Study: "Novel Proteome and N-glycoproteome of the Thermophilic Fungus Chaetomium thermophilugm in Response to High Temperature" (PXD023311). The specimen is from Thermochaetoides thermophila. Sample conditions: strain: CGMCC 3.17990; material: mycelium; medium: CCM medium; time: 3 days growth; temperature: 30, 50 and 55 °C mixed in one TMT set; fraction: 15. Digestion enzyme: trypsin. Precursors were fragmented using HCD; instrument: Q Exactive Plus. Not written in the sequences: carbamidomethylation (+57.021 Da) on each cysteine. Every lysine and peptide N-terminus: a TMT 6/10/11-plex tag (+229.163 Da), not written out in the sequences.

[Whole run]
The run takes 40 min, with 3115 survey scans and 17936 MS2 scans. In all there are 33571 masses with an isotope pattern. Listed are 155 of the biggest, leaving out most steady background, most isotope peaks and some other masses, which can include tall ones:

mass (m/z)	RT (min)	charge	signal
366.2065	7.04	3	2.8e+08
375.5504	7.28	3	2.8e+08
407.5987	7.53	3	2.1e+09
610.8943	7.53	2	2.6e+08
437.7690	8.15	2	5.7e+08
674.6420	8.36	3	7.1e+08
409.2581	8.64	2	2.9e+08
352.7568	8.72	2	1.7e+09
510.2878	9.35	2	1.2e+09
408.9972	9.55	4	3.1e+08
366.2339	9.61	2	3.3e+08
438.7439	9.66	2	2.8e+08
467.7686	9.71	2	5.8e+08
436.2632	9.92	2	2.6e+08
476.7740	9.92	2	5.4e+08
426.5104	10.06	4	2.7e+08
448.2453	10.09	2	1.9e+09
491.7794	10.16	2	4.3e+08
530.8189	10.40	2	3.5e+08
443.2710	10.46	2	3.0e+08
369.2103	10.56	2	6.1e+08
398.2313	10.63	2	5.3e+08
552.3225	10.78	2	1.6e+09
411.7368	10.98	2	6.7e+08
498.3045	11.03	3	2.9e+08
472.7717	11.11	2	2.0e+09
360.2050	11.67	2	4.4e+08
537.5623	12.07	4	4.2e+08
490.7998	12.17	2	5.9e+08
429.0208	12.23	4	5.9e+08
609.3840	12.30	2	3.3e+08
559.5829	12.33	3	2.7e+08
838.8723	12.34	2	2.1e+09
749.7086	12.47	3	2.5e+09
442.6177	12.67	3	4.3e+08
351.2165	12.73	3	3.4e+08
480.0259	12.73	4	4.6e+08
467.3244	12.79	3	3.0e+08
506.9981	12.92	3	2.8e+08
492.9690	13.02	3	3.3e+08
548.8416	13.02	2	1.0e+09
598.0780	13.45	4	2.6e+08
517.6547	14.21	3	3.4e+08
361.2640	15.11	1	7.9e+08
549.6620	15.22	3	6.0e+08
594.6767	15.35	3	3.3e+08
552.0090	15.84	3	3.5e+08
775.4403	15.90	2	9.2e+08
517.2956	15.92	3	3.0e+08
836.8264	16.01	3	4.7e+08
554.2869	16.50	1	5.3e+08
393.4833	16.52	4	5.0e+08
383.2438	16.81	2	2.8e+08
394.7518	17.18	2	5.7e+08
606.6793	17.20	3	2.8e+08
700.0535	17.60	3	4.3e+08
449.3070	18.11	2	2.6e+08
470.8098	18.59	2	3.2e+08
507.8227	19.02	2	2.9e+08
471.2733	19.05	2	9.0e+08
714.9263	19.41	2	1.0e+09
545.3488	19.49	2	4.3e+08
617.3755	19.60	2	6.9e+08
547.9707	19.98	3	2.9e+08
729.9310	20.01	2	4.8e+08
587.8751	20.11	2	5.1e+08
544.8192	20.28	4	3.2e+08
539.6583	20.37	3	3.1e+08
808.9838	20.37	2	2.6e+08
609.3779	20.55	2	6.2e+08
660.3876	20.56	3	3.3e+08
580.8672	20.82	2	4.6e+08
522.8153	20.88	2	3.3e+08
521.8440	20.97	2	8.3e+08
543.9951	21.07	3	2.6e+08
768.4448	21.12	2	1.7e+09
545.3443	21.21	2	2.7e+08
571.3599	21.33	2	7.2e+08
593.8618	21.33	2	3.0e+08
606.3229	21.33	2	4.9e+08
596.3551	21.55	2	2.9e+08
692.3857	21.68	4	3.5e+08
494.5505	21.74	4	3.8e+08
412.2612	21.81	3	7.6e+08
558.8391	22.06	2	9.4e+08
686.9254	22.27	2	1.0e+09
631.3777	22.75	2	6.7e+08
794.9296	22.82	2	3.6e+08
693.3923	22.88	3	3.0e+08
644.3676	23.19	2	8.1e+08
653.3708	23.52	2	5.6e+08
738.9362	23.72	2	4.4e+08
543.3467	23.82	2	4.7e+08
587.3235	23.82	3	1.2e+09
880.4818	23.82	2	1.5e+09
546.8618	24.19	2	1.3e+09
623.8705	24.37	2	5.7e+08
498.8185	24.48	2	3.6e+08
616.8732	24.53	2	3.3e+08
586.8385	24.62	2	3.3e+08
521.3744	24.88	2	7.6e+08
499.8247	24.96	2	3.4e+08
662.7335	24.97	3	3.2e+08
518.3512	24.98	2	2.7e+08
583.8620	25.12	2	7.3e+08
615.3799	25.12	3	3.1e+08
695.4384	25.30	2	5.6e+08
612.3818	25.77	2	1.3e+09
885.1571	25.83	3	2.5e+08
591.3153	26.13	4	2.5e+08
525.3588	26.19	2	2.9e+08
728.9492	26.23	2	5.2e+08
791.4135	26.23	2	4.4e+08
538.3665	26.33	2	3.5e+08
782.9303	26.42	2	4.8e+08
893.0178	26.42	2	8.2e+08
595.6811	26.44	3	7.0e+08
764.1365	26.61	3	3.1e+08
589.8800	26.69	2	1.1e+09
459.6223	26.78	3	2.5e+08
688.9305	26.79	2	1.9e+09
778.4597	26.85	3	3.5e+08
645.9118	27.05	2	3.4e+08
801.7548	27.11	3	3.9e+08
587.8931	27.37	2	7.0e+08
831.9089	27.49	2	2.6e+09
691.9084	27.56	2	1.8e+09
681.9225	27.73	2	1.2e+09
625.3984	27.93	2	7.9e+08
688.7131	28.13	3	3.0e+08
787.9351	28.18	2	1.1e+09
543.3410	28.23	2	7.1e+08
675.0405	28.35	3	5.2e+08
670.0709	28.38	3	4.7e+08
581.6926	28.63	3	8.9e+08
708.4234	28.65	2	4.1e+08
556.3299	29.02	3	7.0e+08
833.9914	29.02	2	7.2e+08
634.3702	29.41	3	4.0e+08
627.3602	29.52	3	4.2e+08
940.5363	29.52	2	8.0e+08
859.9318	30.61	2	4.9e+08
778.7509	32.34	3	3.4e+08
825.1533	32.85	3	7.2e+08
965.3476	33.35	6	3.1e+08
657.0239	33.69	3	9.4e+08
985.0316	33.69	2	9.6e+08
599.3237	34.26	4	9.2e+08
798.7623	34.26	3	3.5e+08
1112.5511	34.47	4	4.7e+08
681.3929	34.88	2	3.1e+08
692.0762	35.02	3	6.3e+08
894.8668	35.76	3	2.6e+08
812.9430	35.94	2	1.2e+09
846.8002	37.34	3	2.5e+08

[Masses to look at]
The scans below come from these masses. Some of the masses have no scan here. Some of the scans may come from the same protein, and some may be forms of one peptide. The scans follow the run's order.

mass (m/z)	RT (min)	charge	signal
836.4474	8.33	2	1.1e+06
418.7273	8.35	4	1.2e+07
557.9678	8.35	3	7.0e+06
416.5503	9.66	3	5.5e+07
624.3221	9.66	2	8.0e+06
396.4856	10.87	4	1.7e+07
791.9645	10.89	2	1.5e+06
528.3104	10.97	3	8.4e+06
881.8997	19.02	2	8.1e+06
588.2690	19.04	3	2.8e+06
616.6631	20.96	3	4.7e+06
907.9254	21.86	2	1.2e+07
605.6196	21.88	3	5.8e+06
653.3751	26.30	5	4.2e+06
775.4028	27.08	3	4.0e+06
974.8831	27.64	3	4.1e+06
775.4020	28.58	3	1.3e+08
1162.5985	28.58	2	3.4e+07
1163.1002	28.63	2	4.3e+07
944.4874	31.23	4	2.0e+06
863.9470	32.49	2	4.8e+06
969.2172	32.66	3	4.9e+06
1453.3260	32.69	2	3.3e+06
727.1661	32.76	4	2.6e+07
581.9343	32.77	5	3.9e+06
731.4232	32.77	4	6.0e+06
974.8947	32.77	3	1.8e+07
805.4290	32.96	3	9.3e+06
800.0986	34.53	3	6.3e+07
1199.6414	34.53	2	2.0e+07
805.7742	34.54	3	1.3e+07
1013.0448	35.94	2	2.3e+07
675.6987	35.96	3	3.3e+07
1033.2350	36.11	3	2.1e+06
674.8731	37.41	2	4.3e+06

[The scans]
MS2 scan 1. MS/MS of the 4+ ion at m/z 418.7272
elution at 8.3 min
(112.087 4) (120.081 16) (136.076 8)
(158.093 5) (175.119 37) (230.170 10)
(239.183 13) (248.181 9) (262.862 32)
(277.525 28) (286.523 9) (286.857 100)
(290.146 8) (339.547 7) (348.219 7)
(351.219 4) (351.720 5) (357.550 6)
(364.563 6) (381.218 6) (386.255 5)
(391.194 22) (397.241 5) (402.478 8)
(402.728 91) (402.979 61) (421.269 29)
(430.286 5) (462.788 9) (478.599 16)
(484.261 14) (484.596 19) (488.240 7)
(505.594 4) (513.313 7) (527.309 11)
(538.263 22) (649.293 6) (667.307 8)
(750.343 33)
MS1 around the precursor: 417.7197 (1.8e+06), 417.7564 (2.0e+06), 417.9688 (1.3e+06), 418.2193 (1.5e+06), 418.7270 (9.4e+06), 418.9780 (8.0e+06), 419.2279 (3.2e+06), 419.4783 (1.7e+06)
Putative peptide: RKDM[+15.9949]EFTDR
How sure: 99%
Runners-up: none
Peak labels: 112.087 is Imm-R-17, 120.081 is Imm-F, 158.093 is y1-17, 175.119 is y1, 230.170 is tag ion, 286.857 is b3(3+), 290.146 is y2, 391.194 is y3, 402.728 is parent-64(4+), 402.979 is parent-64(4+) isotope, 421.269 is b3-17(2+), 538.263 is y4, 649.293 is y5-18, 667.307 is y5, 750.343 is y6-64

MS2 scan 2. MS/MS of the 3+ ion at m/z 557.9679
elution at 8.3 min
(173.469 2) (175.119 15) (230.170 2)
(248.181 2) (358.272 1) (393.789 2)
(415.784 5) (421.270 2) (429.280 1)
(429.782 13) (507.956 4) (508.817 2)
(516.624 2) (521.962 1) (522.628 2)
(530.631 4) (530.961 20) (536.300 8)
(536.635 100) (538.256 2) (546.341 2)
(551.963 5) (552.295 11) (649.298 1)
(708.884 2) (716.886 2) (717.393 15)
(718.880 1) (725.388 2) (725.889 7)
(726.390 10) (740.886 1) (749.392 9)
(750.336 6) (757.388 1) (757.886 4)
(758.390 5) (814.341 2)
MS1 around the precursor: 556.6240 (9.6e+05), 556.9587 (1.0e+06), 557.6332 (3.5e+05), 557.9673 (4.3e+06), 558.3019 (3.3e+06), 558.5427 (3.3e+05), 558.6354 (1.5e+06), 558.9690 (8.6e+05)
Putative peptide: RKDM[+15.9949]EFTDR
How sure: 90%
Runners-up: none
Peak labels: 175.119 is y1, 230.170 is tag ion, 421.270 is b3-17(2+), 429.782 is b3(2+), 536.635 is parent-64(3+), 551.963 is parent-18(3+), 552.295 is parent-17(3+), 649.298 is y5-18, 740.886 is b8-17(2+), 749.392 is b8(2+), 814.341 is y6

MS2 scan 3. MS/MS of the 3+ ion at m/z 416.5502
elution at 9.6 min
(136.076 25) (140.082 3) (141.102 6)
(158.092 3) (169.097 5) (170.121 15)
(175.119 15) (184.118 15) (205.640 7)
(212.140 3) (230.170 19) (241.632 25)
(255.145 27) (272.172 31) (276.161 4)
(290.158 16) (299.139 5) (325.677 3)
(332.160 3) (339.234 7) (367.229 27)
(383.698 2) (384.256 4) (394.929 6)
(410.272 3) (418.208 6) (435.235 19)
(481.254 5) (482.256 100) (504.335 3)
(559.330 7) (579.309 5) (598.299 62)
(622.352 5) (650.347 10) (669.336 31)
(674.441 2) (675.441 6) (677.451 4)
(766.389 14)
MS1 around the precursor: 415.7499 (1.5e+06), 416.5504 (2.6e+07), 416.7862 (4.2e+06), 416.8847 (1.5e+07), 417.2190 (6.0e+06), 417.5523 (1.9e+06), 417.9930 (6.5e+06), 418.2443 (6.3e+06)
Putative peptide: HDPAYYPR
How sure: 99%
Runners-up: none
Peak labels: 136.076 is Imm-Y, 141.102 is internal PA-28, 158.092 is y1-17, 169.097 is internal PA, 175.119 is y1, 184.118 is b1(2+), 230.170 is tag ion, 241.632 is b2(2+), 255.145 is y2-17, 272.172 is y2, 290.158 is b3(2+), 325.677 is b4(2+), 332.160 is internal PAY, 339.234 is a1, 367.229 is b1, 383.698 is y6(2+), 418.208 is y3-17, 435.235 is y3, 482.256 is b2, 579.309 is b3, 598.299 is y4, 622.352 is a4, 650.347 is b4, 669.336 is y5, 766.389 is y6

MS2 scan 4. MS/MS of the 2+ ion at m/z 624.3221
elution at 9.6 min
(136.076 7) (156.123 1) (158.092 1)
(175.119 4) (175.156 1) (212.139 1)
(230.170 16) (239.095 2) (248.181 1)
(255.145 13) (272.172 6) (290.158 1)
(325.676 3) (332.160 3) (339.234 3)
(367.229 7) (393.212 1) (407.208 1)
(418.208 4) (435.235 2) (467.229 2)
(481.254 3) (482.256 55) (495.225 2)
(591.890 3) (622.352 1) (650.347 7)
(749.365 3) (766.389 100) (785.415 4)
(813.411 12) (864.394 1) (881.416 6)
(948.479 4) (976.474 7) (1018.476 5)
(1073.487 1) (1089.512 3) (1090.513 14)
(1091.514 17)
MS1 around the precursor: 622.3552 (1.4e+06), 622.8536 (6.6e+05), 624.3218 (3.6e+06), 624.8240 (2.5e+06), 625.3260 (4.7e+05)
The same neutral mass as scan 3, in a different charge state and at about the same time. Shared peaks include that scan's b1, b2, b4, b4(2+), y1, y2, y3 and y6.
Putative peptide: HDPAYYPR
How sure: 99%
Runners-up: none
Peak labels: 136.076 is Imm-Y, 158.092 is y1-17, 175.119 is y1, 230.170 is tag ion, 255.145 is y2-17, 272.172 is y2, 325.676 is b4(2+), 332.160 is internal PAY, 339.234 is a1, 367.229 is b1, 407.208 is b5(2+), 418.208 is y3-17, 435.235 is y3, 482.256 is b2, 495.225 is internal PAYY, 622.352 is a4, 650.347 is b4, 749.365 is y6-17, 766.389 is y6, 785.415 is a5, 813.411 is b5, 864.394 is y7-17, 881.416 is y7, 948.479 is a6, 976.474 is b6

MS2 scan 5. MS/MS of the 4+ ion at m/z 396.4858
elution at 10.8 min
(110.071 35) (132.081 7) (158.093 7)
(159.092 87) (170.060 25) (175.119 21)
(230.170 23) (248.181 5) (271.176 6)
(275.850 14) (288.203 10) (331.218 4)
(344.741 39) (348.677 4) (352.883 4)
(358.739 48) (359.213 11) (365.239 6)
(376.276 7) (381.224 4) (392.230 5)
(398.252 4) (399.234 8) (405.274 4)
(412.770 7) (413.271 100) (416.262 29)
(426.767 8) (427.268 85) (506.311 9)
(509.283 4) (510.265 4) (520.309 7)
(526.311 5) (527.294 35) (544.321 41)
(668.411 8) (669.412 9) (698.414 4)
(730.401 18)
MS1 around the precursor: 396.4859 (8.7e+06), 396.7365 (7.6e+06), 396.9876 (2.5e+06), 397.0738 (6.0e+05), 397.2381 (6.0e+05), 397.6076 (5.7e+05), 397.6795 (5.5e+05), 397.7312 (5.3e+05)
Putative peptide: EKHWQQIR
How sure: 99%
Runners-up: none
Peak labels: 110.071 is Imm-H, 158.093 is y1-17, 159.092 is Imm-W, 175.119 is y1, 230.170 is tag ion, 271.176 is y2-17, 288.203 is y2, 331.218 is a1, 358.739 is b2(2+), 359.213 is b1, 392.230 is parent-17(4+), 398.252 is y3-18, 399.234 is y3-17, 416.262 is y3, 427.268 is b3(2+), 520.309 is b4(2+), 526.311 is y4-18, 527.294 is y4-17, 544.321 is y4, 730.401 is y5

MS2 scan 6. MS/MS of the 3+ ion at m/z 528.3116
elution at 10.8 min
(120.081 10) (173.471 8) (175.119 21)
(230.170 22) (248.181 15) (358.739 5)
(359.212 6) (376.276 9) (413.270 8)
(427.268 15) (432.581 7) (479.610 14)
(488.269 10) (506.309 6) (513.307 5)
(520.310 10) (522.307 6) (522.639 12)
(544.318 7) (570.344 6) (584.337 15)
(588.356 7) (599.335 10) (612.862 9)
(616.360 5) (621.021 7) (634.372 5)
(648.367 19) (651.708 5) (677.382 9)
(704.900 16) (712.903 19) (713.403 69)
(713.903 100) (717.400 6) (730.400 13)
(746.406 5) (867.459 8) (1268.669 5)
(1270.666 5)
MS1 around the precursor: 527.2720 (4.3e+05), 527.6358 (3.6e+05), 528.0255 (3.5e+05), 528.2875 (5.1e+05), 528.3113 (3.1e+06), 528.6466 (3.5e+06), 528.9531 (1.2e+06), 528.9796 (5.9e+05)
Same neutral mass as scan 5, at another charge and at about the same time. The peaks in common include scan 5's b1, b2(2+), b3(2+), b4(2+), y1, y4 and y5.
Putative peptide: EKHWQQIR
How sure: 99%
Runners-up: none
Peak labels: 175.119 is y1, 230.170 is tag ion, 358.739 is b2(2+), 359.212 is b1, 427.268 is b3(2+), 520.310 is b4(2+), 522.307 is parent-18(3+), 522.639 is parent-17(3+), 544.318 is y4, 584.337 is b5(2+), 612.862 is y7(2+), 648.367 is b6(2+), 730.400 is y5, 867.459 is y6

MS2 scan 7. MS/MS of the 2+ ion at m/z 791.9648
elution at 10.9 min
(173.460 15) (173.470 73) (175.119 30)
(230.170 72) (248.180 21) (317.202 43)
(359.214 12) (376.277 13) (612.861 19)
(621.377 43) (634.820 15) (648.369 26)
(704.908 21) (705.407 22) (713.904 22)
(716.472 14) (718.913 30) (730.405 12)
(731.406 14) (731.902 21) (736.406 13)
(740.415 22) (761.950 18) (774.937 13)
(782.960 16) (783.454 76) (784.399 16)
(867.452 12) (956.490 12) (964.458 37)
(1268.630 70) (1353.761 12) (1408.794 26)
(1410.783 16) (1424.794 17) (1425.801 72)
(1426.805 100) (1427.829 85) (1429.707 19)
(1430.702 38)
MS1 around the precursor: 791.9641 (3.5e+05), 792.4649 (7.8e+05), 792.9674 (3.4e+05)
The same neutral mass as scan 5, at another charge and at about the same time. The peaks in common include that scan's b1, y1 and y5.
Putative peptide: EKHWQQIR
How sure: 98%
Runners-up: none
Peak labels: 175.119 is y1, 230.170 is tag ion, 359.214 is b1, 612.861 is y7(2+), 648.369 is b6(2+), 704.908 is b7(2+), 705.407 is b7(2+) isotope, 716.472 is b2, 730.405 is y5, 782.960 is parent-18(2+), 783.454 is parent-17(2+), 867.452 is y6, 1408.794 is b7

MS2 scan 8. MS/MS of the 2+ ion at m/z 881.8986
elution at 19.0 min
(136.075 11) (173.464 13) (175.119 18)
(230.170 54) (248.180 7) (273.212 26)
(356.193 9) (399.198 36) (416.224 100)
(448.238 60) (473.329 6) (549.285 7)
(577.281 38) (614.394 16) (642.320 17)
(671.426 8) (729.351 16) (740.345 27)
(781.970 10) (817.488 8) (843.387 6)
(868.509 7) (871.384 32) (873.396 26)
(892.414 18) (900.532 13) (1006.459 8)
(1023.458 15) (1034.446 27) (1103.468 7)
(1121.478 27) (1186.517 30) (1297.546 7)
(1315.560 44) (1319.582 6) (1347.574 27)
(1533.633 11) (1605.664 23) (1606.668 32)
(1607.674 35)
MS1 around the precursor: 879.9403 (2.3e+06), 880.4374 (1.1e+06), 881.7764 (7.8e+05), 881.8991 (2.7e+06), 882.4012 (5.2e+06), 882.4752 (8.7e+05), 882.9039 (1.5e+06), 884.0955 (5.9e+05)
Putative peptide: W[+31.9898]EYMYSPEPGSR
How sure: 90%
Runners-up: none
Peak labels: 136.075 is Imm-Y, 175.119 is y1, 230.170 is tag ion, 399.198 is y4-17, 416.224 is y4, 448.238 is b1, 549.285 is a2, 577.281 is b2, 642.320 is y6, 729.351 is y7, 740.345 is b3, 843.387 is a4, 871.384 is b4, 892.414 is y8, 1006.459 is a5, 1023.458 is y9, 1034.446 is b5, 1103.468 is b6-18, 1121.478 is b6, 1186.517 is y10, 1297.546 is y11-18, 1315.560 is y11, 1319.582 is a8, 1347.574 is b8

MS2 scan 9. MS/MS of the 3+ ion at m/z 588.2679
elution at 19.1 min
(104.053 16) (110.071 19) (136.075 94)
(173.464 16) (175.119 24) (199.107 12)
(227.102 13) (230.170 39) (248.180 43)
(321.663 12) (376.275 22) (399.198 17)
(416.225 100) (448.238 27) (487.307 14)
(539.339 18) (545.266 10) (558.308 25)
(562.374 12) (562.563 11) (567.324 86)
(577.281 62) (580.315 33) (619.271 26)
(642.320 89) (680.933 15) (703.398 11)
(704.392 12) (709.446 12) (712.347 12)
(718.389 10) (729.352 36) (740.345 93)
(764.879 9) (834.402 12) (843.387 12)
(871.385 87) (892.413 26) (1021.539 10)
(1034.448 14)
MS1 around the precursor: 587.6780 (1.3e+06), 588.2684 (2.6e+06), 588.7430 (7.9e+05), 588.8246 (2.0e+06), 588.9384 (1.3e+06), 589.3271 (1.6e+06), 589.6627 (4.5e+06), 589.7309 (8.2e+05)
The same neutral mass as scan 8, in a different charge state and at about the same time. The peaks in common include that scan's b3, b4, b5, y1, y4, y6, y7 and y8.
Putative peptide: W[+31.9898]EYMYSPEPGSR
How sure: 90%
Runners-up: none
Peak labels: 104.053 is Imm-M, 136.075 is Imm-Y, 175.119 is y1, 199.107 is internal PE-28, 227.102 is internal PE, 230.170 is tag ion, 321.663 is y6(2+), 399.198 is y4-17, 416.225 is y4, 448.238 is b1, 545.266 is y5, 577.281 is b2, 642.320 is y6, 712.347 is a3, 729.352 is y7, 740.345 is b3, 843.387 is a4, 871.385 is b4, 892.413 is y8, 1034.448 is b5

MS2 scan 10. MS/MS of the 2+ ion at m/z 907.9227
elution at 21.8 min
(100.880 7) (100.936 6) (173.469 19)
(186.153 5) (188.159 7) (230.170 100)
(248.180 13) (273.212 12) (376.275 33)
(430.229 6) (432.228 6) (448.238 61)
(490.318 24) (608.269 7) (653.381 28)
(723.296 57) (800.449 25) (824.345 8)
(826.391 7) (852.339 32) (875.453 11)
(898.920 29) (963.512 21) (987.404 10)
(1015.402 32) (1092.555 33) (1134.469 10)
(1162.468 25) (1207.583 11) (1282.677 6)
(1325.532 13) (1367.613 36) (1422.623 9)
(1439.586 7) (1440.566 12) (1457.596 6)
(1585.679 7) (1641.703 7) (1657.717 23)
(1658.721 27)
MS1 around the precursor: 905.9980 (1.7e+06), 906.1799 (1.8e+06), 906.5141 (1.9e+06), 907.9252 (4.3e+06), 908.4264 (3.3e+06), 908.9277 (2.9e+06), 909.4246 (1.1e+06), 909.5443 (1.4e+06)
Putative peptide: W[+31.9898]CDEYFYNK
How sure: 90%
Runners-up: none
Peak labels: 230.170 is tag ion, 376.275 is y1, 448.238 is b1, 490.318 is y2, 608.269 is b2, 653.381 is y3, 723.296 is b3, 800.449 is y4, 824.345 is a4, 852.339 is b4, 898.920 is parent-18(2+), 963.512 is y5, 987.404 is a5, 1015.402 is b5, 1092.555 is y6, 1134.469 is a6, 1162.468 is b6, 1207.583 is y7, 1325.532 is b7, 1367.613 is y8, 1439.586 is b8

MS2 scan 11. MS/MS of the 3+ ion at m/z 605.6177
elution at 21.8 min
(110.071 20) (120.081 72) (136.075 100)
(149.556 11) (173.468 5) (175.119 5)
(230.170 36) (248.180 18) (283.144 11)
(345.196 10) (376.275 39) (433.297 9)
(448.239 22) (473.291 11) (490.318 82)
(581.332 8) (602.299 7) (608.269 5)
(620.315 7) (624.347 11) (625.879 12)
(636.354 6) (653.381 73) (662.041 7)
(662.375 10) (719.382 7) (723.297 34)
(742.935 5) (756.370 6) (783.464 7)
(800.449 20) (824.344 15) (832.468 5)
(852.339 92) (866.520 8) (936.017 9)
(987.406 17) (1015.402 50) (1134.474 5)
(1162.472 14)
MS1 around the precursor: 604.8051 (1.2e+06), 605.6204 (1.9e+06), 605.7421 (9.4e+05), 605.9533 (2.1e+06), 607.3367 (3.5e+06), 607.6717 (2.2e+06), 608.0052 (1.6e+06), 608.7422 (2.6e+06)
Same neutral mass as scan 10, at another charge and at about the same time. Shared peaks include that scan's b3, b4, b5, b6, y1, y2, y3 and y4.
Putative peptide: W[+31.9898]CDEYFYNK
How sure: 90%
Runners-up: none
Peak labels: 120.081 is Imm-F, 136.075 is Imm-Y, 230.170 is tag ion, 376.275 is y1, 448.239 is b1, 473.291 is y2-17, 490.318 is y2, 608.269 is b2, 636.354 is y3-17, 653.381 is y3, 723.297 is b3, 800.449 is y4, 824.344 is a4, 852.339 is b4, 987.406 is a5, 1015.402 is b5, 1134.474 is a6, 1162.472 is b6

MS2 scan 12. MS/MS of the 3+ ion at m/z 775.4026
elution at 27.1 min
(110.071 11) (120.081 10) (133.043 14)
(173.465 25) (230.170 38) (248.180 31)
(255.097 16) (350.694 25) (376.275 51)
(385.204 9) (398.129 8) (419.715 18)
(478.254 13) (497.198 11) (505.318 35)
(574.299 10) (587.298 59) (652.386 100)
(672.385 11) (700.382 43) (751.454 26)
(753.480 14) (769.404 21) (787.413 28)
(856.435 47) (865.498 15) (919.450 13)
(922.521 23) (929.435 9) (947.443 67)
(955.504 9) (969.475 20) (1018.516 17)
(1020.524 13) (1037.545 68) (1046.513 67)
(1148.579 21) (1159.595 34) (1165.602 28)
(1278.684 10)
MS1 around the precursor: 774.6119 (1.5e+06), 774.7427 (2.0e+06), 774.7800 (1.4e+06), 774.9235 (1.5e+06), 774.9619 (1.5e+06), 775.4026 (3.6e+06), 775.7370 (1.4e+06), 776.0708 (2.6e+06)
Putative peptide: EGGGGISCVLQDGNVFEK
How sure: 99%
Runners-up: none
Peak labels: 120.081 is Imm-F, 133.043 is Imm-C(cam), 230.170 is tag ion, 376.275 is y1, 505.318 is y2, 574.299 is y8-18(2+), 587.298 is b5, 652.386 is y3, 672.385 is a6, 700.382 is b6, 751.454 is y4, 769.404 is y11(2+), 787.413 is b7, 865.498 is y5, 919.450 is a8, 922.521 is y6, 929.435 is b8-18, 947.443 is b8, 1018.516 is a9, 1020.524 is y7-17, 1037.545 is y7, 1046.513 is b9, 1148.579 is y8-17, 1159.595 is b10, 1165.602 is y8, 1278.684 is y9

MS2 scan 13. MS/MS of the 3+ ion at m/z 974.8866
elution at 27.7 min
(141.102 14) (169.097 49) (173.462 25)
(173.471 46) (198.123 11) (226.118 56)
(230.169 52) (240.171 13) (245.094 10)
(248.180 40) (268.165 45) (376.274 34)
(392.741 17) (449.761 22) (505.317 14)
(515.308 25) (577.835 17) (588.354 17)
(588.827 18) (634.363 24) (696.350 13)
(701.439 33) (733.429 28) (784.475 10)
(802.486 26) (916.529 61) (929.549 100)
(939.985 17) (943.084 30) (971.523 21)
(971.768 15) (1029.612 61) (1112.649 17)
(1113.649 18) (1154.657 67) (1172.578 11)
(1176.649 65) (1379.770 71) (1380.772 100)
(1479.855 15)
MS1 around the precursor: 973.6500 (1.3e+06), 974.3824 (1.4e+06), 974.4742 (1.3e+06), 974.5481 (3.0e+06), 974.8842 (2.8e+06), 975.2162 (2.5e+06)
Putative peptide: IASSITNLM[+15.9949]PAVVPQPQPVVEEK isolated at M+1
How sure: 99%
Runners-up: none
Peak labels: 141.102 is internal PA-28, 169.097 is internal PA, 198.123 is internal PQ-28, 226.118 is internal PQ, 230.169 is tag ion, 245.094 is internal M[+15.9949]P, 268.165 is internal PAV, 376.274 is y1, 505.317 is y2, 577.835 is y8(2+), 588.354 is b4, 634.363 is y3, 701.439 is b5, 733.429 is y4, 784.475 is b6-18, 802.486 is b6, 916.529 is b7, 929.549 is y6, 1029.612 is b8, 1112.649 is b9-64, 1113.649 is b9-64 isotope, 1154.657 is y8, 1176.649 is b9, 1379.770 is y10, 1380.772 is y10 isotope

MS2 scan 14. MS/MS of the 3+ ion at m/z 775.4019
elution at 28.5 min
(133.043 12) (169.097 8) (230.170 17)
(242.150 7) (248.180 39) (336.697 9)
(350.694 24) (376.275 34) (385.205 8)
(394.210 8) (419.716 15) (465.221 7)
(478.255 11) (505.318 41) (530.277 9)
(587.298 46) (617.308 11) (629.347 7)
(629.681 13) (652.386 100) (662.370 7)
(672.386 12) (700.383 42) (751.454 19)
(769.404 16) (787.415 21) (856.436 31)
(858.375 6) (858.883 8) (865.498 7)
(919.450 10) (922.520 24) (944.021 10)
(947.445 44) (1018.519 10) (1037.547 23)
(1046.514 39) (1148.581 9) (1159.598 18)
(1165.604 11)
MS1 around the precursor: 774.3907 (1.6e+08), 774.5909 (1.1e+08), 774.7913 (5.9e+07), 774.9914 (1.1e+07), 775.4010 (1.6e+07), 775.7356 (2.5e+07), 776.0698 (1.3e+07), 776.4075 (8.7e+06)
The same precursor as scan 12. Shared peaks include that scan's y2, y3, y4, y5, y6, y7, y8 and y11(2+).
Putative peptide: EGGGGISCVLQDGNVFEK
How sure: 99%
Runners-up: none
Peak labels: 133.043 is Imm-C(cam), 230.170 is tag ion, 242.150 is internal LQ, 376.275 is y1, 505.318 is y2, 530.277 is b4, 587.298 is b5, 652.386 is y3, 672.386 is a6, 700.383 is b6, 751.454 is y4, 769.404 is y11(2+), 787.415 is b7, 865.498 is y5, 919.450 is a8, 922.520 is y6, 947.445 is b8, 1018.519 is a9, 1037.547 is y7, 1046.514 is b9, 1148.581 is y8-17, 1159.598 is b10, 1165.604 is y8

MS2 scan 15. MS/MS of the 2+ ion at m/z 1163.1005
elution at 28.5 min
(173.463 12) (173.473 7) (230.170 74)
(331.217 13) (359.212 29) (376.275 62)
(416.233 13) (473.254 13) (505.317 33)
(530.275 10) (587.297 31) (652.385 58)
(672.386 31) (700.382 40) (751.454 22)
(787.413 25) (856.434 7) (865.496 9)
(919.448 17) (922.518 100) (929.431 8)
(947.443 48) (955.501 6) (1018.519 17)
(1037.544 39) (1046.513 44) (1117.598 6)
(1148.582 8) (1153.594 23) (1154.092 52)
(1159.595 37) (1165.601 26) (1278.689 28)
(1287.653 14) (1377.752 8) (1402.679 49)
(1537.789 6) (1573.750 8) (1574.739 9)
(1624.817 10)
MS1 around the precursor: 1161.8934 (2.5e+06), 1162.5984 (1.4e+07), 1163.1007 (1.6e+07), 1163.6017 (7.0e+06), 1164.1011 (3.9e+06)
Putative peptide: EGGGGISCVLQDGNVFEK isolated at M+1
How sure: 99%
Runners-up: none
Peak labels: 230.170 is tag ion, 331.217 is a1, 359.212 is b1, 376.275 is y1, 416.233 is b2, 473.254 is b3, 505.317 is y2, 530.275 is b4, 587.297 is b5, 652.385 is y3, 672.386 is a6, 700.382 is b6, 751.454 is y4, 787.413 is b7, 865.496 is y5, 919.448 is a8, 922.518 is y6, 929.431 is b8-18, 947.443 is b8, 1018.519 is a9, 1037.544 is y7, 1046.513 is b9, 1148.582 is y8-17, 1153.594 is parent-18(2+), 1154.092 is parent-17(2+), 1159.595 is b10, 1165.601 is y8, 1278.689 is y9, 1287.653 is b11, 1377.752 is y10, 1402.679 is b12, 1537.789 is y11, 1573.750 is b14, 1624.817 is y12

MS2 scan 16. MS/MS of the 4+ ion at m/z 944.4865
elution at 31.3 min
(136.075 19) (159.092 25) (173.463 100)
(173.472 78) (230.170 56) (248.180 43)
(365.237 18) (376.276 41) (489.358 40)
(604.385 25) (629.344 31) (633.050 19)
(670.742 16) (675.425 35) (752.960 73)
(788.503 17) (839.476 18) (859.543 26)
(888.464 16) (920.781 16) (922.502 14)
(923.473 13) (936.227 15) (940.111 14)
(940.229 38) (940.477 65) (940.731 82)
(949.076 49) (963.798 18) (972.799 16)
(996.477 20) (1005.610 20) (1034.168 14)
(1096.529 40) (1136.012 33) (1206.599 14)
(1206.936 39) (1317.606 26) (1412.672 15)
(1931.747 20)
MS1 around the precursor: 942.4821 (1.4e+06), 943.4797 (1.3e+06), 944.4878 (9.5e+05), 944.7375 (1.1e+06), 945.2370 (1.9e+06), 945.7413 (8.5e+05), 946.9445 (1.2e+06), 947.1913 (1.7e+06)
Putative peptide: no peptide assigned

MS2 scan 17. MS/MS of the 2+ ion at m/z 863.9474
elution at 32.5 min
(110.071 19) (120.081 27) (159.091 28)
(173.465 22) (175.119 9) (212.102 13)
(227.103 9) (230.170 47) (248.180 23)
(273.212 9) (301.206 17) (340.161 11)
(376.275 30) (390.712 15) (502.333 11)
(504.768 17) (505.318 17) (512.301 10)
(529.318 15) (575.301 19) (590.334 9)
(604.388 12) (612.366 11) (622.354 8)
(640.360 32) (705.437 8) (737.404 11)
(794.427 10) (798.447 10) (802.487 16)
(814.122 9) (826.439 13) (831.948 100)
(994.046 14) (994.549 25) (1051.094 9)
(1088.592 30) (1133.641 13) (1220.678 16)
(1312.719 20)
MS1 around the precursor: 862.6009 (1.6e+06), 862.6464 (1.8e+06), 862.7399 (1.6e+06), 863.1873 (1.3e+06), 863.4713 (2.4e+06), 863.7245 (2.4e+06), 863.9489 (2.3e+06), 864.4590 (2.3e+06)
Putative peptide: M[+15.9949]FN[+0.9840]ATAVEDLITR
How sure: 55%
Runners-up: anything else, probability 45%
Peak labels: 120.081 is Imm-F, 175.119 is y1, 230.170 is tag ion, 502.333 is y4, 575.301 is b3-64, 831.948 is parent-64(2+), 1088.592 is y10

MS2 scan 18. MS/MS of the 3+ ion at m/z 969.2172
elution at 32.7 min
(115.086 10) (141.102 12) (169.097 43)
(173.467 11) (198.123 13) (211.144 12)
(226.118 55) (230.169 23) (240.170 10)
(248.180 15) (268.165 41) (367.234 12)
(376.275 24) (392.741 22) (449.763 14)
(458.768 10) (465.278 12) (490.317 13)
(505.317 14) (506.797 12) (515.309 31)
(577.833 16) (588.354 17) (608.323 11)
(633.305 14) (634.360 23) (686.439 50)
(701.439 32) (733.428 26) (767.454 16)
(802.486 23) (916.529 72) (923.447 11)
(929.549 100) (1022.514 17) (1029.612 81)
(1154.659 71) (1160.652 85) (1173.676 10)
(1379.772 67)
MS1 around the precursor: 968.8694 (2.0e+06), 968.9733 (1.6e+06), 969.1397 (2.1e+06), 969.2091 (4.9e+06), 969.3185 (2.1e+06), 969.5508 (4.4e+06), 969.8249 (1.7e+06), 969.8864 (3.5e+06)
Putative peptide: IASSITNLMPAVVPQPQPVVEEK
How sure: 99%
Runners-up: none
Peak labels: 141.102 is internal PA-28, 169.097 is internal PA, 198.123 is internal PQ-28, 226.118 is internal PQ, 230.169 is tag ion, 268.165 is internal PAV, 367.234 is internal PAVV, 376.275 is y1, 465.278 is y6(2+), 505.317 is y2, 577.833 is y8(2+), 588.354 is b4, 634.360 is y3, 701.439 is b5, 733.428 is y4, 802.486 is b6, 916.529 is b7, 929.549 is y6, 1029.612 is b8, 1154.659 is y8, 1160.652 is b9, 1379.772 is y10

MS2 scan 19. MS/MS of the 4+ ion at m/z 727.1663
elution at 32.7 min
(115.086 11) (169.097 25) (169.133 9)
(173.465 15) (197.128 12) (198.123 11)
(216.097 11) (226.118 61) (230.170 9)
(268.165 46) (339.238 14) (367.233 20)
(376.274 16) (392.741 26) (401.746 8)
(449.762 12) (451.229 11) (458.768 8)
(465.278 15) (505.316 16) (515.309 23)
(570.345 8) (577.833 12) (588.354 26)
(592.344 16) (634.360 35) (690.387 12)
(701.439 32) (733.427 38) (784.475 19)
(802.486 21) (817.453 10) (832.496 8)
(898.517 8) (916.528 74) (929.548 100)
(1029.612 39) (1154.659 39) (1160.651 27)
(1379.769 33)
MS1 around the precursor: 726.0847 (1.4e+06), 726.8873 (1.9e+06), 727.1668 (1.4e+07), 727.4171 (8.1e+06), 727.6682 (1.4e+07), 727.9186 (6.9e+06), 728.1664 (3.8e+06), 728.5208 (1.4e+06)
Same neutral mass as scan 18, in a different charge state and at about the same time. Shared peaks include that scan's y2, y3, y4, y6, y6(2+), y8, y8(2+) and y10.
Putative peptide: IASSITNLMPAVVPQPQPVVEEK
How sure: 99%
Runners-up: none
Peak labels: 169.097 is internal PA, 169.133 is internal VP-28, 197.128 is internal VP, 198.123 is internal PQ-28, 216.097 is internal TN, 226.118 is internal PQ, 230.170 is tag ion, 268.165 is internal PAV, 367.233 is internal PAVV, 376.274 is y1, 451.229 is internal PQPQ, 465.278 is y6(2+), 505.316 is y2, 570.345 is b4-18, 577.833 is y8(2+), 588.354 is b4, 592.344 is internal PAVVPQ, 634.360 is y3, 690.387 is y10(2+), 701.439 is b5, 733.427 is y4, 784.475 is b6-18, 802.486 is b6, 832.496 is y5, 898.517 is b7-18, 916.528 is b7, 929.548 is y6, 1029.612 is b8, 1154.659 is y8, 1160.651 is b9, 1379.769 is y10

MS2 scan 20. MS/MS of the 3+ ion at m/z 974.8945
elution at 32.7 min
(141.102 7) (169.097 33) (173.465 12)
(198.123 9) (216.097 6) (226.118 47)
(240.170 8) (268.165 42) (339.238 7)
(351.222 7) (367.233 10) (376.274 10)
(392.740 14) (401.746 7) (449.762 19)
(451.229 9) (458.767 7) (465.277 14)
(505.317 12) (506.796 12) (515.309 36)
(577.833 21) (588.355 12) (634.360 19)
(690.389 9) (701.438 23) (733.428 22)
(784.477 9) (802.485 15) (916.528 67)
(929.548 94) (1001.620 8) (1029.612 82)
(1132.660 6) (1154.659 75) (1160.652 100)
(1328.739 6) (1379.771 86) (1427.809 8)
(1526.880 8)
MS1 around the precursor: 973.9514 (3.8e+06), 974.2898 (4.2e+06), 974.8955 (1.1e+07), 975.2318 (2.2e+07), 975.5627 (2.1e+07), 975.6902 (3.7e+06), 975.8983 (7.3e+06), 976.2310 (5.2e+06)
Putative peptide: IASSITNLM[+15.9949]PAVVPQPQPVVEEK isolated at M+1
How sure: 60%
Runners-up: IASSITNLMP[+15.9949]AVVPQPQPVVEEK isolated at M+1, probability 15%; IASSITNLMPAVVP[+15.9949]QPQPVVEEK isolated at M+1, probability 15%
The fragments leave the site open.
Peak labels for the first candidate: 141.102 is internal PA-28, 169.097 is internal PA, 198.123 is internal PQ-28, 216.097 is internal TN, 226.118 is internal PQ, 268.165 is internal PAV, 367.233 is internal PAVV, 376.274 is y1, 451.229 is internal PQPQ, 465.277 is y6(2+), 505.317 is y2, 577.833 is y8(2+), 588.355 is b4, 634.360 is y3, 690.389 is y10(2+), 701.438 is b5, 733.428 is y4, 784.477 is b6-18, 802.485 is b6, 916.528 is b7, 929.548 is y6, 1001.620 is a8, 1029.612 is b8, 1154.659 is y8, 1379.771 is y10

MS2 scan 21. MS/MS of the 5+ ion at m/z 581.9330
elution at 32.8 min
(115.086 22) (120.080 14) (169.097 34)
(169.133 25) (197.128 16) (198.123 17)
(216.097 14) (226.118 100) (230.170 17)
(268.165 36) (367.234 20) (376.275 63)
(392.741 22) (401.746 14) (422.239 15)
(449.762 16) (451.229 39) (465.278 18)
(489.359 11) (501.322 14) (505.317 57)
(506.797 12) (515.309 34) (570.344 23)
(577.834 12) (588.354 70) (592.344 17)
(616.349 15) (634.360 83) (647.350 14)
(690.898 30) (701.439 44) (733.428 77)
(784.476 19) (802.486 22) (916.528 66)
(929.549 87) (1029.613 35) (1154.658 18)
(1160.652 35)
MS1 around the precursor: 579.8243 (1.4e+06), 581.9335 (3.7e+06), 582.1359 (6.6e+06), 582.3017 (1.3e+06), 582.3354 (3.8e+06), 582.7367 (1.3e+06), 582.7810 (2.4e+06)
The same neutral mass as scan 18, at another charge and at about the same time. Shared peaks include scan 18's y1, y2, y3, y4, y6, y6(2+), y8 and y8(2+).
Putative peptide: IASSITNLMPAVVPQPQPVVEEK
How sure: 99%
Runners-up: none
Peak labels: 169.097 is internal PA, 169.133 is internal VP-28, 197.128 is internal VP, 198.123 is internal PQ-28, 216.097 is internal TN, 226.118 is internal PQ, 230.170 is tag ion, 268.165 is internal PAV, 367.234 is internal PAVV, 376.275 is y1, 422.239 is internal VPQP, 451.229 is internal PQPQ, 465.278 is y6(2+), 501.322 is b3, 505.317 is y2, 570.344 is b4-18, 577.834 is y8(2+), 588.354 is b4, 592.344 is internal PAVVPQ, 616.349 is y3-18, 634.360 is y3, 647.350 is internal PQPQPV, 701.439 is b5, 733.428 is y4, 784.476 is b6-18, 802.486 is b6, 916.528 is b7, 929.549 is y6, 1029.613 is b8, 1154.658 is y8, 1160.652 is b9

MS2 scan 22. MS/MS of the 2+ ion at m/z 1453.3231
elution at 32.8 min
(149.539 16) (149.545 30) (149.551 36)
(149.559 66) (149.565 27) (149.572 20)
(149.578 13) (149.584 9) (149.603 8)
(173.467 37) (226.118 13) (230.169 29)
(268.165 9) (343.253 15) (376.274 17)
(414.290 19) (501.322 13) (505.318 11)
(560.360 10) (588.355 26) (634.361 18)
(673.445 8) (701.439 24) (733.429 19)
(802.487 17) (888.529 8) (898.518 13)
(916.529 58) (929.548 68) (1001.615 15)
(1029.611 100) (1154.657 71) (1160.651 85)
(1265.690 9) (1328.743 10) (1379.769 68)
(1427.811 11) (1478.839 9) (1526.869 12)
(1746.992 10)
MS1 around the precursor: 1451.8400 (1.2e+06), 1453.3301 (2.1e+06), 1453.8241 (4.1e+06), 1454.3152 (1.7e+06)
The same neutral mass as scan 18, in a different charge state and at about the same time. The peaks in common include scan 18's b9, y1, y2, y3, y4, y6, y8 and y10.
Putative peptide: IASSITNLMPAVVPQPQPVVEEK
How sure: 99%
Runners-up: none
Peak labels: 226.118 is internal PQ, 230.169 is tag ion, 268.165 is internal PAV, 343.253 is b1, 376.274 is y1, 414.290 is b2, 501.322 is b3, 505.318 is y2, 560.360 is a4, 588.355 is b4, 634.361 is y3, 673.445 is a5, 701.439 is b5, 733.429 is y4, 802.487 is b6, 888.529 is a7, 898.518 is b7-18, 916.529 is b7, 929.548 is y6, 1001.615 is a8, 1029.611 is b8, 1154.657 is y8, 1160.651 is b9, 1265.690 is y9-17, 1328.743 is b11, 1379.769 is y10, 1427.811 is b12, 1478.839 is y11, 1526.869 is b13

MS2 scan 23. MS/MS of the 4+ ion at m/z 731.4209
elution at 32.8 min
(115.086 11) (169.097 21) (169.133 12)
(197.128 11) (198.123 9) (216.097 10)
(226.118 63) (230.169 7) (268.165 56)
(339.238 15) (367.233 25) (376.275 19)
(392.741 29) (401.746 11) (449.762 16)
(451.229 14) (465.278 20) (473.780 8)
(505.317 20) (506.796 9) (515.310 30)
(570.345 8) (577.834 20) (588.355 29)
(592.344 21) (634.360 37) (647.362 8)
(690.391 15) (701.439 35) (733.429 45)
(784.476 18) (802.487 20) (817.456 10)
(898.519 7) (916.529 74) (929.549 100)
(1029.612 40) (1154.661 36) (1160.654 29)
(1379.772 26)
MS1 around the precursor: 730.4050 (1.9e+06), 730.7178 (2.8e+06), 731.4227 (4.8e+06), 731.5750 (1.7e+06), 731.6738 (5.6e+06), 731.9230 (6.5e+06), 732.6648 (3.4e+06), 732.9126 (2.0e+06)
Putative peptide: IASSITNLM[+15.9949]PAVVPQPQPVVEEK isolated at M+1
How sure: 85%
Runners-up: anything else, probability 15%
Peak labels: 169.097 is internal PA, 169.133 is internal VP-28, 197.128 is internal VP, 198.123 is internal PQ-28, 216.097 is internal TN, 226.118 is internal PQ, 230.169 is tag ion, 268.165 is internal PAV, 367.233 is internal PAVV, 376.275 is y1, 451.229 is internal PQPQ, 465.278 is y6(2+), 505.317 is y2, 570.345 is b4-18, 577.834 is y8(2+), 588.355 is b4, 592.344 is internal PAVVPQ, 634.360 is y3, 690.391 is y10(2+), 701.439 is b5, 733.429 is y4, 784.476 is b6-18, 802.487 is b6, 898.519 is b7-18, 916.529 is b7, 929.549 is y6, 1029.612 is b8, 1154.661 is y8, 1379.772 is y10

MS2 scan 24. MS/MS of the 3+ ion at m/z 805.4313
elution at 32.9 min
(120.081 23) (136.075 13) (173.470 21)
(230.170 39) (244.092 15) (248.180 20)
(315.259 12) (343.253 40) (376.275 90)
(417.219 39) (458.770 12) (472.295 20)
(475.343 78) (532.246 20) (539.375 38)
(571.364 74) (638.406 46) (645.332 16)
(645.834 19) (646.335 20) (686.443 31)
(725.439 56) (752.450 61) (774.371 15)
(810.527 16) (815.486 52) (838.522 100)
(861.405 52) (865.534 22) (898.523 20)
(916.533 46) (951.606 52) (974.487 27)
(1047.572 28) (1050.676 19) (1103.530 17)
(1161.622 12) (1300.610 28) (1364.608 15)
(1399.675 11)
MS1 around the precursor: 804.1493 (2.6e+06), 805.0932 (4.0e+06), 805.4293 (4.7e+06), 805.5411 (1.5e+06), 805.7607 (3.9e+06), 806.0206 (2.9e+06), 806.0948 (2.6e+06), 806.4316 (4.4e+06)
Putative peptide: EIVPGLIVGGM[+15.9949]ELSEIDGANR
How sure: 98%
Runners-up: none
Peak labels: 230.170 is tag ion, 244.092 is internal DGA, 417.219 is y4, 472.295 is b2, 532.246 is y5, 571.364 is b3, 645.332 is y6, 725.439 is b5, 774.371 is y7, 810.527 is a6, 838.522 is b6, 861.405 is y8, 951.606 is b7, 974.487 is y9, 1050.676 is b8, 1103.530 is y10, 1300.610 is y13-64, 1364.608 is y13, 1399.675 is y14-64
Likely interfering peptide: IPVFETMNEEELNYVK, 3+, precursor 805.10. Ions: 376.275 is y1, 475.343 is y2, 539.375 is b3, 638.406 is y3, 686.443 is b4, 752.450 is y4, 815.486 is b5, 865.534 is y5, 916.533 is b6, 1047.572 is b7, 1161.622 is b8

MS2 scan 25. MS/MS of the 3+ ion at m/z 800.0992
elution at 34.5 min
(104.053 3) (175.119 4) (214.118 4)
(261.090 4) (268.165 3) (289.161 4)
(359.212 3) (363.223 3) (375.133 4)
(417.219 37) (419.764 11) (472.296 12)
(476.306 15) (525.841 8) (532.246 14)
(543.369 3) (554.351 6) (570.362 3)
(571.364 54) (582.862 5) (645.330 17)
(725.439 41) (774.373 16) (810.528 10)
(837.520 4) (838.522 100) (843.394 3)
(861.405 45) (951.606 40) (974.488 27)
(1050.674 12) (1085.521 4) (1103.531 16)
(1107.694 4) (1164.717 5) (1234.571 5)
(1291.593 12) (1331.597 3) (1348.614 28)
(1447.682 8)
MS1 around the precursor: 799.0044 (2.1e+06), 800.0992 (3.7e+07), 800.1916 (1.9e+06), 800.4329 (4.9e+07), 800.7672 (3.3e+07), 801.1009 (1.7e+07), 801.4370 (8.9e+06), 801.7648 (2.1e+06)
Relative to scan 24, the neutral mass is about 16.00 Da lighter. Recurring here: scan 24's b8, y4, y5, y6, y7, y8, y9 and y10. Moved by the same mass: that scan's y13 to 1348.614.
Putative peptide: EIVPGLIVGGMELSEIDGANR
How sure: 99%
Runners-up: none
Peak labels: 104.053 is Imm-M, 175.119 is y1, 214.118 is internal VGG, 261.090 is internal ME, 268.165 is internal PGL, 289.161 is y2, 359.212 is b1, 375.133 is internal GGME, 417.219 is y4, 472.296 is b2, 532.246 is y5, 543.369 is a3, 571.364 is b3, 645.330 is y6, 725.439 is b5, 774.373 is y7, 810.528 is a6, 838.522 is b6, 843.394 is y8-18, 861.405 is y8, 951.606 is b7, 974.488 is y9, 1050.674 is b8, 1085.521 is y10-18, 1103.531 is y10, 1107.694 is b9, 1164.717 is b10, 1234.571 is y11, 1291.593 is y12, 1331.597 is y13-17, 1348.614 is y13, 1447.682 is y14

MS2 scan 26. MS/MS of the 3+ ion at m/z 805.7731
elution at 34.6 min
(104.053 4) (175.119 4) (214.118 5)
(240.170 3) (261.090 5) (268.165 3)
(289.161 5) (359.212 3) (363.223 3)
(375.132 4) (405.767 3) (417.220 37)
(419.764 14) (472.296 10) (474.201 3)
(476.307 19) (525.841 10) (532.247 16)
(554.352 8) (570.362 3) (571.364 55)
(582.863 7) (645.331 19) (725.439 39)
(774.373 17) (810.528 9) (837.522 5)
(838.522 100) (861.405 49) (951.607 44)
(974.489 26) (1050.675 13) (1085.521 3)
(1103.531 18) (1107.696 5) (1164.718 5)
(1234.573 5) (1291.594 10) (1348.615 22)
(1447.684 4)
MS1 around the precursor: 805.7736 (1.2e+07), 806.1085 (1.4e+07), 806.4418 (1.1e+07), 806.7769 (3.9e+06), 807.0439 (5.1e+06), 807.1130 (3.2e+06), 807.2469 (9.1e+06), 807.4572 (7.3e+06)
Putative peptide: EIVPGLIVGGM[+15.9949]ELSEIDGANR isolated at M+1
How sure: 90%
Runners-up: none
Peak labels: 104.053 is Imm-M, 175.119 is y1, 214.118 is internal VGG, 268.165 is internal PGL, 289.161 is y2, 359.212 is b1, 417.220 is y4, 472.296 is b2, 532.247 is y5, 571.364 is b3, 645.331 is y6, 725.439 is b5, 774.373 is y7, 810.528 is a6, 838.522 is b6, 861.405 is y8, 951.607 is b7, 974.489 is y9, 1050.675 is b8, 1085.521 is y10-18, 1103.531 is y10, 1107.696 is b9, 1164.718 is b10

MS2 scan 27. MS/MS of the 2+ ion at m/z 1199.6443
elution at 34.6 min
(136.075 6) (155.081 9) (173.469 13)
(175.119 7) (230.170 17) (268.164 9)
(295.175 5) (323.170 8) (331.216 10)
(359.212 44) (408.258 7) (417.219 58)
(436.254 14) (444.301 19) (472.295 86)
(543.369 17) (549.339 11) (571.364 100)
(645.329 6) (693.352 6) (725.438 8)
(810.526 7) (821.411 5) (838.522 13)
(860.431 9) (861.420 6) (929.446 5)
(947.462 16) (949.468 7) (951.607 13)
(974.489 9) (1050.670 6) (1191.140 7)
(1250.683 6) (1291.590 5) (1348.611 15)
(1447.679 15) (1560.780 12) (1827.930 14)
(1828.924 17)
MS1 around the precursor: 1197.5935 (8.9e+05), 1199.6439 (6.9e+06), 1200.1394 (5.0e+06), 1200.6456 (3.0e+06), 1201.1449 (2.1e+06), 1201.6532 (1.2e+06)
The same neutral mass as scan 25, at another charge and at about the same time. The peaks in common include scan 25's b8, y1, y4, y6, y9, y12, y13 and y14.
Putative peptide: EIVPGLIVGGMELSEIDGANR
How sure: 99%
Runners-up: none
Peak labels: 155.081 is internal PG, 175.119 is y1, 230.170 is tag ion, 268.164 is internal PGL, 331.216 is a1, 359.212 is b1, 417.219 is y4, 444.301 is a2, 472.295 is b2, 543.369 is a3, 571.364 is b3, 645.329 is y6, 725.438 is b5, 810.526 is a6, 838.522 is b6, 951.607 is b7, 974.489 is y9, 1050.670 is b8, 1191.140 is parent-17(2+), 1291.590 is y12, 1348.611 is y13, 1447.679 is y14, 1827.930 is y18, 1828.924 is y18 isotope

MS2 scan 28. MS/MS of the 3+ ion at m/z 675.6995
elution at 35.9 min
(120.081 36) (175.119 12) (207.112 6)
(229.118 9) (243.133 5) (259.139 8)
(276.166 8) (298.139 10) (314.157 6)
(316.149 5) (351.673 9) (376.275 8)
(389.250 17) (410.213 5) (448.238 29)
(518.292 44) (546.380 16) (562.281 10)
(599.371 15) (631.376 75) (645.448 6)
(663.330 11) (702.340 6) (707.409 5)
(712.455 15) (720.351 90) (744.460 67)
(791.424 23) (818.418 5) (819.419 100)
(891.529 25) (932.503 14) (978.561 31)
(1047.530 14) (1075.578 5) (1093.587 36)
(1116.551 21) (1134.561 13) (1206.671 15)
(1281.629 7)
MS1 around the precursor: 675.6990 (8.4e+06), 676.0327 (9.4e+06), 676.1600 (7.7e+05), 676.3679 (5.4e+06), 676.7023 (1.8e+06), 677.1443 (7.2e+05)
Putative peptide: W[+31.9898]NTGVLDSFLIEITR
How sure: 90%
Runners-up: none
Peak labels: 120.081 is Imm-F, 175.119 is y1, 229.118 is internal LD, 243.133 is internal IE, 259.139 is y2-17, 276.166 is y2, 298.139 is internal LDS-18, 316.149 is internal LDS, 389.250 is y3, 448.238 is b1, 518.292 is y4, 562.281 is b2, 631.376 is y5, 663.330 is b3, 702.340 is b4-18, 720.351 is b4, 744.460 is y6, 791.424 is a5, 819.419 is b5, 891.529 is y7, 932.503 is b6, 978.561 is y8, 1047.530 is b7, 1075.578 is y9-18, 1093.587 is y9, 1116.551 is b8-18, 1134.561 is b8, 1206.671 is y10, 1281.629 is b9

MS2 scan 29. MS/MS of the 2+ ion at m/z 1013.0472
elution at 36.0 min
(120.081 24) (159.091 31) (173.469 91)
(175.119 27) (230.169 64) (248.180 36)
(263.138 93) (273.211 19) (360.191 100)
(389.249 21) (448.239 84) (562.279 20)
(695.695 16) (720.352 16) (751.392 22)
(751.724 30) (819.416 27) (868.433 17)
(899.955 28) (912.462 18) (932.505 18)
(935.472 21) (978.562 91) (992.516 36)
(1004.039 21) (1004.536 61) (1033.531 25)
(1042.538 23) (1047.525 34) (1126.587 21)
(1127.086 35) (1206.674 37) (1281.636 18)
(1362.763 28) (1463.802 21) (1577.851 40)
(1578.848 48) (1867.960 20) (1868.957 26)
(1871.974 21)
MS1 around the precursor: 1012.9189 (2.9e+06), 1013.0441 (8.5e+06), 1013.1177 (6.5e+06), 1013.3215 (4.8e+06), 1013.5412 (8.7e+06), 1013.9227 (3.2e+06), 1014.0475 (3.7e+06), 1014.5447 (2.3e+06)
Same neutral mass as scan 28, at another charge and at about the same time. Recurring here: scan 28's b5, b6, b7, b9, y1, y3, y8 and y10.
Putative peptide: W[+31.9898]NTGVLDSFLIEITR
How sure: 90%
Runners-up: none
Peak labels: 120.081 is Imm-F, 159.091 is Imm-W, 175.119 is y1, 230.169 is tag ion, 389.249 is y3, 448.239 is b1, 562.279 is b2, 720.352 is b4, 819.416 is b5, 932.505 is b6, 978.562 is y8, 1004.039 is parent-18(2+), 1004.536 is parent-17(2+), 1047.525 is b7, 1206.674 is y10, 1281.636 is b9, 1362.763 is y12, 1463.802 is y13, 1577.851 is y14, 1578.848 is y14 isotope

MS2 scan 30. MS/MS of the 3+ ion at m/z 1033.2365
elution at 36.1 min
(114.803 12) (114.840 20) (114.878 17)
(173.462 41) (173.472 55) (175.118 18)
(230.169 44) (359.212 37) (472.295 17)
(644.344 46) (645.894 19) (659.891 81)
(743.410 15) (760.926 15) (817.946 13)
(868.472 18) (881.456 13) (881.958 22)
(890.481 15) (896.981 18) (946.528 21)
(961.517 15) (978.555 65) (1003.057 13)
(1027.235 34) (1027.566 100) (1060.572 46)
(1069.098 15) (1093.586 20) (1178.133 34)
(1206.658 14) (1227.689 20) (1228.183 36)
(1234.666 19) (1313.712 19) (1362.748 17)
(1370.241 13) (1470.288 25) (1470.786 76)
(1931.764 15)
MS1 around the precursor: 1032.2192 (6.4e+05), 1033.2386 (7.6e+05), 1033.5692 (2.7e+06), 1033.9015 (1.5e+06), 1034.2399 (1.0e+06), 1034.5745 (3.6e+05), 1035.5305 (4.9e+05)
Compared with scan 29, the neutral mass is about 1072.61 Da heavier. The peaks in common include scan 29's y1, y8, y10 and y12.
Putative peptide: EIGDVFAKW[+15.9949]NTGVLDSFLIEITR
How sure: 90%
Runners-up: none
Peak labels: 175.118 is y1, 230.169 is tag ion, 359.212 is b1, 472.295 is b2, 644.344 is b4, 659.891 is b8(2+), 743.410 is b5, 760.926 is b9(2+), 817.946 is b10(2+), 868.472 is b11(2+), 881.456 is y15-18(2+), 881.958 is y15-17(2+), 890.481 is b6, 896.981 is b12(2+), 961.517 is b7, 978.555 is y8, 1003.057 is b14(2+), 1027.235 is parent-18(3+), 1027.566 is parent-17(3+), 1060.572 is b15(2+), 1069.098 is y16(2+), 1093.586 is y9, 1206.658 is y10, 1227.689 is y19(2+), 1228.183 is y19(2+) isotope, 1313.712 is y21(2+), 1362.748 is y12, 1370.241 is y22(2+)

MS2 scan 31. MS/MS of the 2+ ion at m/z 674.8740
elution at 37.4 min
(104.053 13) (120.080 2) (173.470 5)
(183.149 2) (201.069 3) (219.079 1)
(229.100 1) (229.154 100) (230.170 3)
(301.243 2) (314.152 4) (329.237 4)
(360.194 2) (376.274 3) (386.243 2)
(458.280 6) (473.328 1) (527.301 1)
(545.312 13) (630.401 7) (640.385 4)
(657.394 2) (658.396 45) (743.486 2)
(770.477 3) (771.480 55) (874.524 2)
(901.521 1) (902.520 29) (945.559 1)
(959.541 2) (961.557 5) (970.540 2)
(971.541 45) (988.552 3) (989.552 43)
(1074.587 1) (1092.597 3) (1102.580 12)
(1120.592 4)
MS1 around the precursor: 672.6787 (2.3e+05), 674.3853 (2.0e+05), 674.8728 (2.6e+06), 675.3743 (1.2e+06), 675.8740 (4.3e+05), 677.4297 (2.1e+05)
Putative peptide: VESILMSMPL
How sure: 99%
Runners-up: none
Peak labels: 104.053 is Imm-M, 201.069 is internal MS-18, 219.079 is internal MS, 229.100 is internal MP, 229.154 is y2, 230.170 is tag ion, 301.243 is a1, 329.237 is b1, 360.194 is y3, 458.280 is b2, 527.301 is b3-18, 545.312 is b3, 630.401 is a4, 640.385 is b4-18, 658.396 is b4, 743.486 is a5, 771.480 is b5, 874.524 is a6, 902.520 is b6, 961.557 is a7, 971.541 is b7-18, 989.552 is b7, 1092.597 is a8, 1102.580 is b8-18, 1120.592 is b8

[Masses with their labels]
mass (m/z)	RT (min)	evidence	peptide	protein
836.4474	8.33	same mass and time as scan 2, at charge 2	RKDM[+15.9949]EFTDR	coproporphyrinogen oxidase (G0RY10)
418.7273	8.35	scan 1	RKDM[+15.9949]EFTDR	coproporphyrinogen oxidase (G0RY10)
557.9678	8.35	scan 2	RKDM[+15.9949]EFTDR	coproporphyrinogen oxidase (G0RY10)
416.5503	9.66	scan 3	HDPAYYPR	coproporphyrinogen oxidase (G0RY10)
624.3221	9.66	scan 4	HDPAYYPR	coproporphyrinogen oxidase (G0RY10)
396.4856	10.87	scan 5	EKHWQQIR	coproporphyrinogen oxidase (G0RY10)
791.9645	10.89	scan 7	EKHWQQIR	coproporphyrinogen oxidase (G0RY10)
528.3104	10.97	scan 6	EKHWQQIR	coproporphyrinogen oxidase (G0RY10)
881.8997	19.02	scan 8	W[+31.9898]EYMYSPEPGSR	coproporphyrinogen oxidase (G0RY10)
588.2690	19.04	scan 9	W[+31.9898]EYMYSPEPGSR	coproporphyrinogen oxidase (G0RY10)
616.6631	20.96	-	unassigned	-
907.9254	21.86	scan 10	W[+31.9898]CDEYFYNK	coproporphyrinogen oxidase (G0RY10)
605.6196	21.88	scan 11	W[+31.9898]CDEYFYNK	coproporphyrinogen oxidase (G0RY10)
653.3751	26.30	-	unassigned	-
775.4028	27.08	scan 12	EGGGGISCVLQDGNVFEK	coproporphyrinogen oxidase (G0RY10)
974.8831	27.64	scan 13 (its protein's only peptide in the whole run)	IASSITNLM[+15.9949]PAVVPQPQPVVEEK isolated at M+1	Putative high mobility group protein (G0SF24) (rests on one peptide)
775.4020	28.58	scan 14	EGGGGISCVLQDGNVFEK	coproporphyrinogen oxidase (G0RY10)
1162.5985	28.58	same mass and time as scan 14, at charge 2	EGGGGISCVLQDGNVFEK	coproporphyrinogen oxidase (G0RY10)
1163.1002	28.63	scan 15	EGGGGISCVLQDGNVFEK isolated at M+1	coproporphyrinogen oxidase (G0RY10)
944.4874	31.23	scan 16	unassigned	-
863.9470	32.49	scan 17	M[+15.9949]FN[+0.9840]ATAVEDLITR (uncertain)	Thiamine thiazole synthase (G0S2G6), if the peptide is right
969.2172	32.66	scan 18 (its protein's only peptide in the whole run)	IASSITNLMPAVVPQPQPVVEEK	Putative high mobility group protein (G0SF24) (rests on one peptide)
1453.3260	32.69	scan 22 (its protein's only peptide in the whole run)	IASSITNLMPAVVPQPQPVVEEK	Putative high mobility group protein (G0SF24) (rests on one peptide)
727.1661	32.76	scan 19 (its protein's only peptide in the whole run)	IASSITNLMPAVVPQPQPVVEEK	Putative high mobility group protein (G0SF24) (rests on one peptide)
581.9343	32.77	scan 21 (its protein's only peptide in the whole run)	IASSITNLMPAVVPQPQPVVEEK	Putative high mobility group protein (G0SF24) (rests on one peptide)
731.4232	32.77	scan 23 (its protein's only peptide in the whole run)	IASSITNLM[+15.9949]PAVVPQPQPVVEEK isolated at M+1	Putative high mobility group protein (G0SF24) (rests on one peptide)
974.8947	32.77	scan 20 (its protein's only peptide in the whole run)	IASSITNLM[+15.9949]PAVVPQPQPVVEEK isolated at M+1 (site uncertain)	Putative high mobility group protein (G0SF24) (rests on one peptide)
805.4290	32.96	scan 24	EIVPGLIVGGM[+15.9949]ELSEIDGANR	Thiamine thiazole synthase (G0S2G6)
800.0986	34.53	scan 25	EIVPGLIVGGMELSEIDGANR	Thiamine thiazole synthase (G0S2G6)
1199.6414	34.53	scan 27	EIVPGLIVGGMELSEIDGANR	Thiamine thiazole synthase (G0S2G6)
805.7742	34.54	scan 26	EIVPGLIVGGM[+15.9949]ELSEIDGANR isolated at M+1	Thiamine thiazole synthase (G0S2G6)
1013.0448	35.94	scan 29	W[+31.9898]NTGVLDSFLIEITR	6-phosphogluconate dehydrogenase, decarboxylating (G0SEZ8)
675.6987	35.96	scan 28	W[+31.9898]NTGVLDSFLIEITR	6-phosphogluconate dehydrogenase, decarboxylating (G0SEZ8)
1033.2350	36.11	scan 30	EIGDVFAKW[+15.9949]NTGVLDSFLIEITR	6-phosphogluconate dehydrogenase, decarboxylating (G0SEZ8)
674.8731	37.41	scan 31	VESILMSMPL	coproporphyrinogen oxidase (G0RY10)

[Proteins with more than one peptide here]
- Scans 1, 2, 3, 4, 5, 6, 7, 8, 9, 10, 11, 12, 14, 15 and 31: 7 peptides of coproporphyrinogen oxidase (CTHT_0005000, G0RY10, Chaetomium thermophilum). These scans cover residues 60-77, 189-196, 200-208, 256-272, 298-307 and 311-322 of its 337 residues.
- Scans 28, 29 and 30: 2 peptides of 6-phosphogluconate dehydrogenase, decarboxylating (CTHT_0060270, G0SEZ8, Chaetomium thermophilum). These scans cover residues 252-274 of its 528 residues.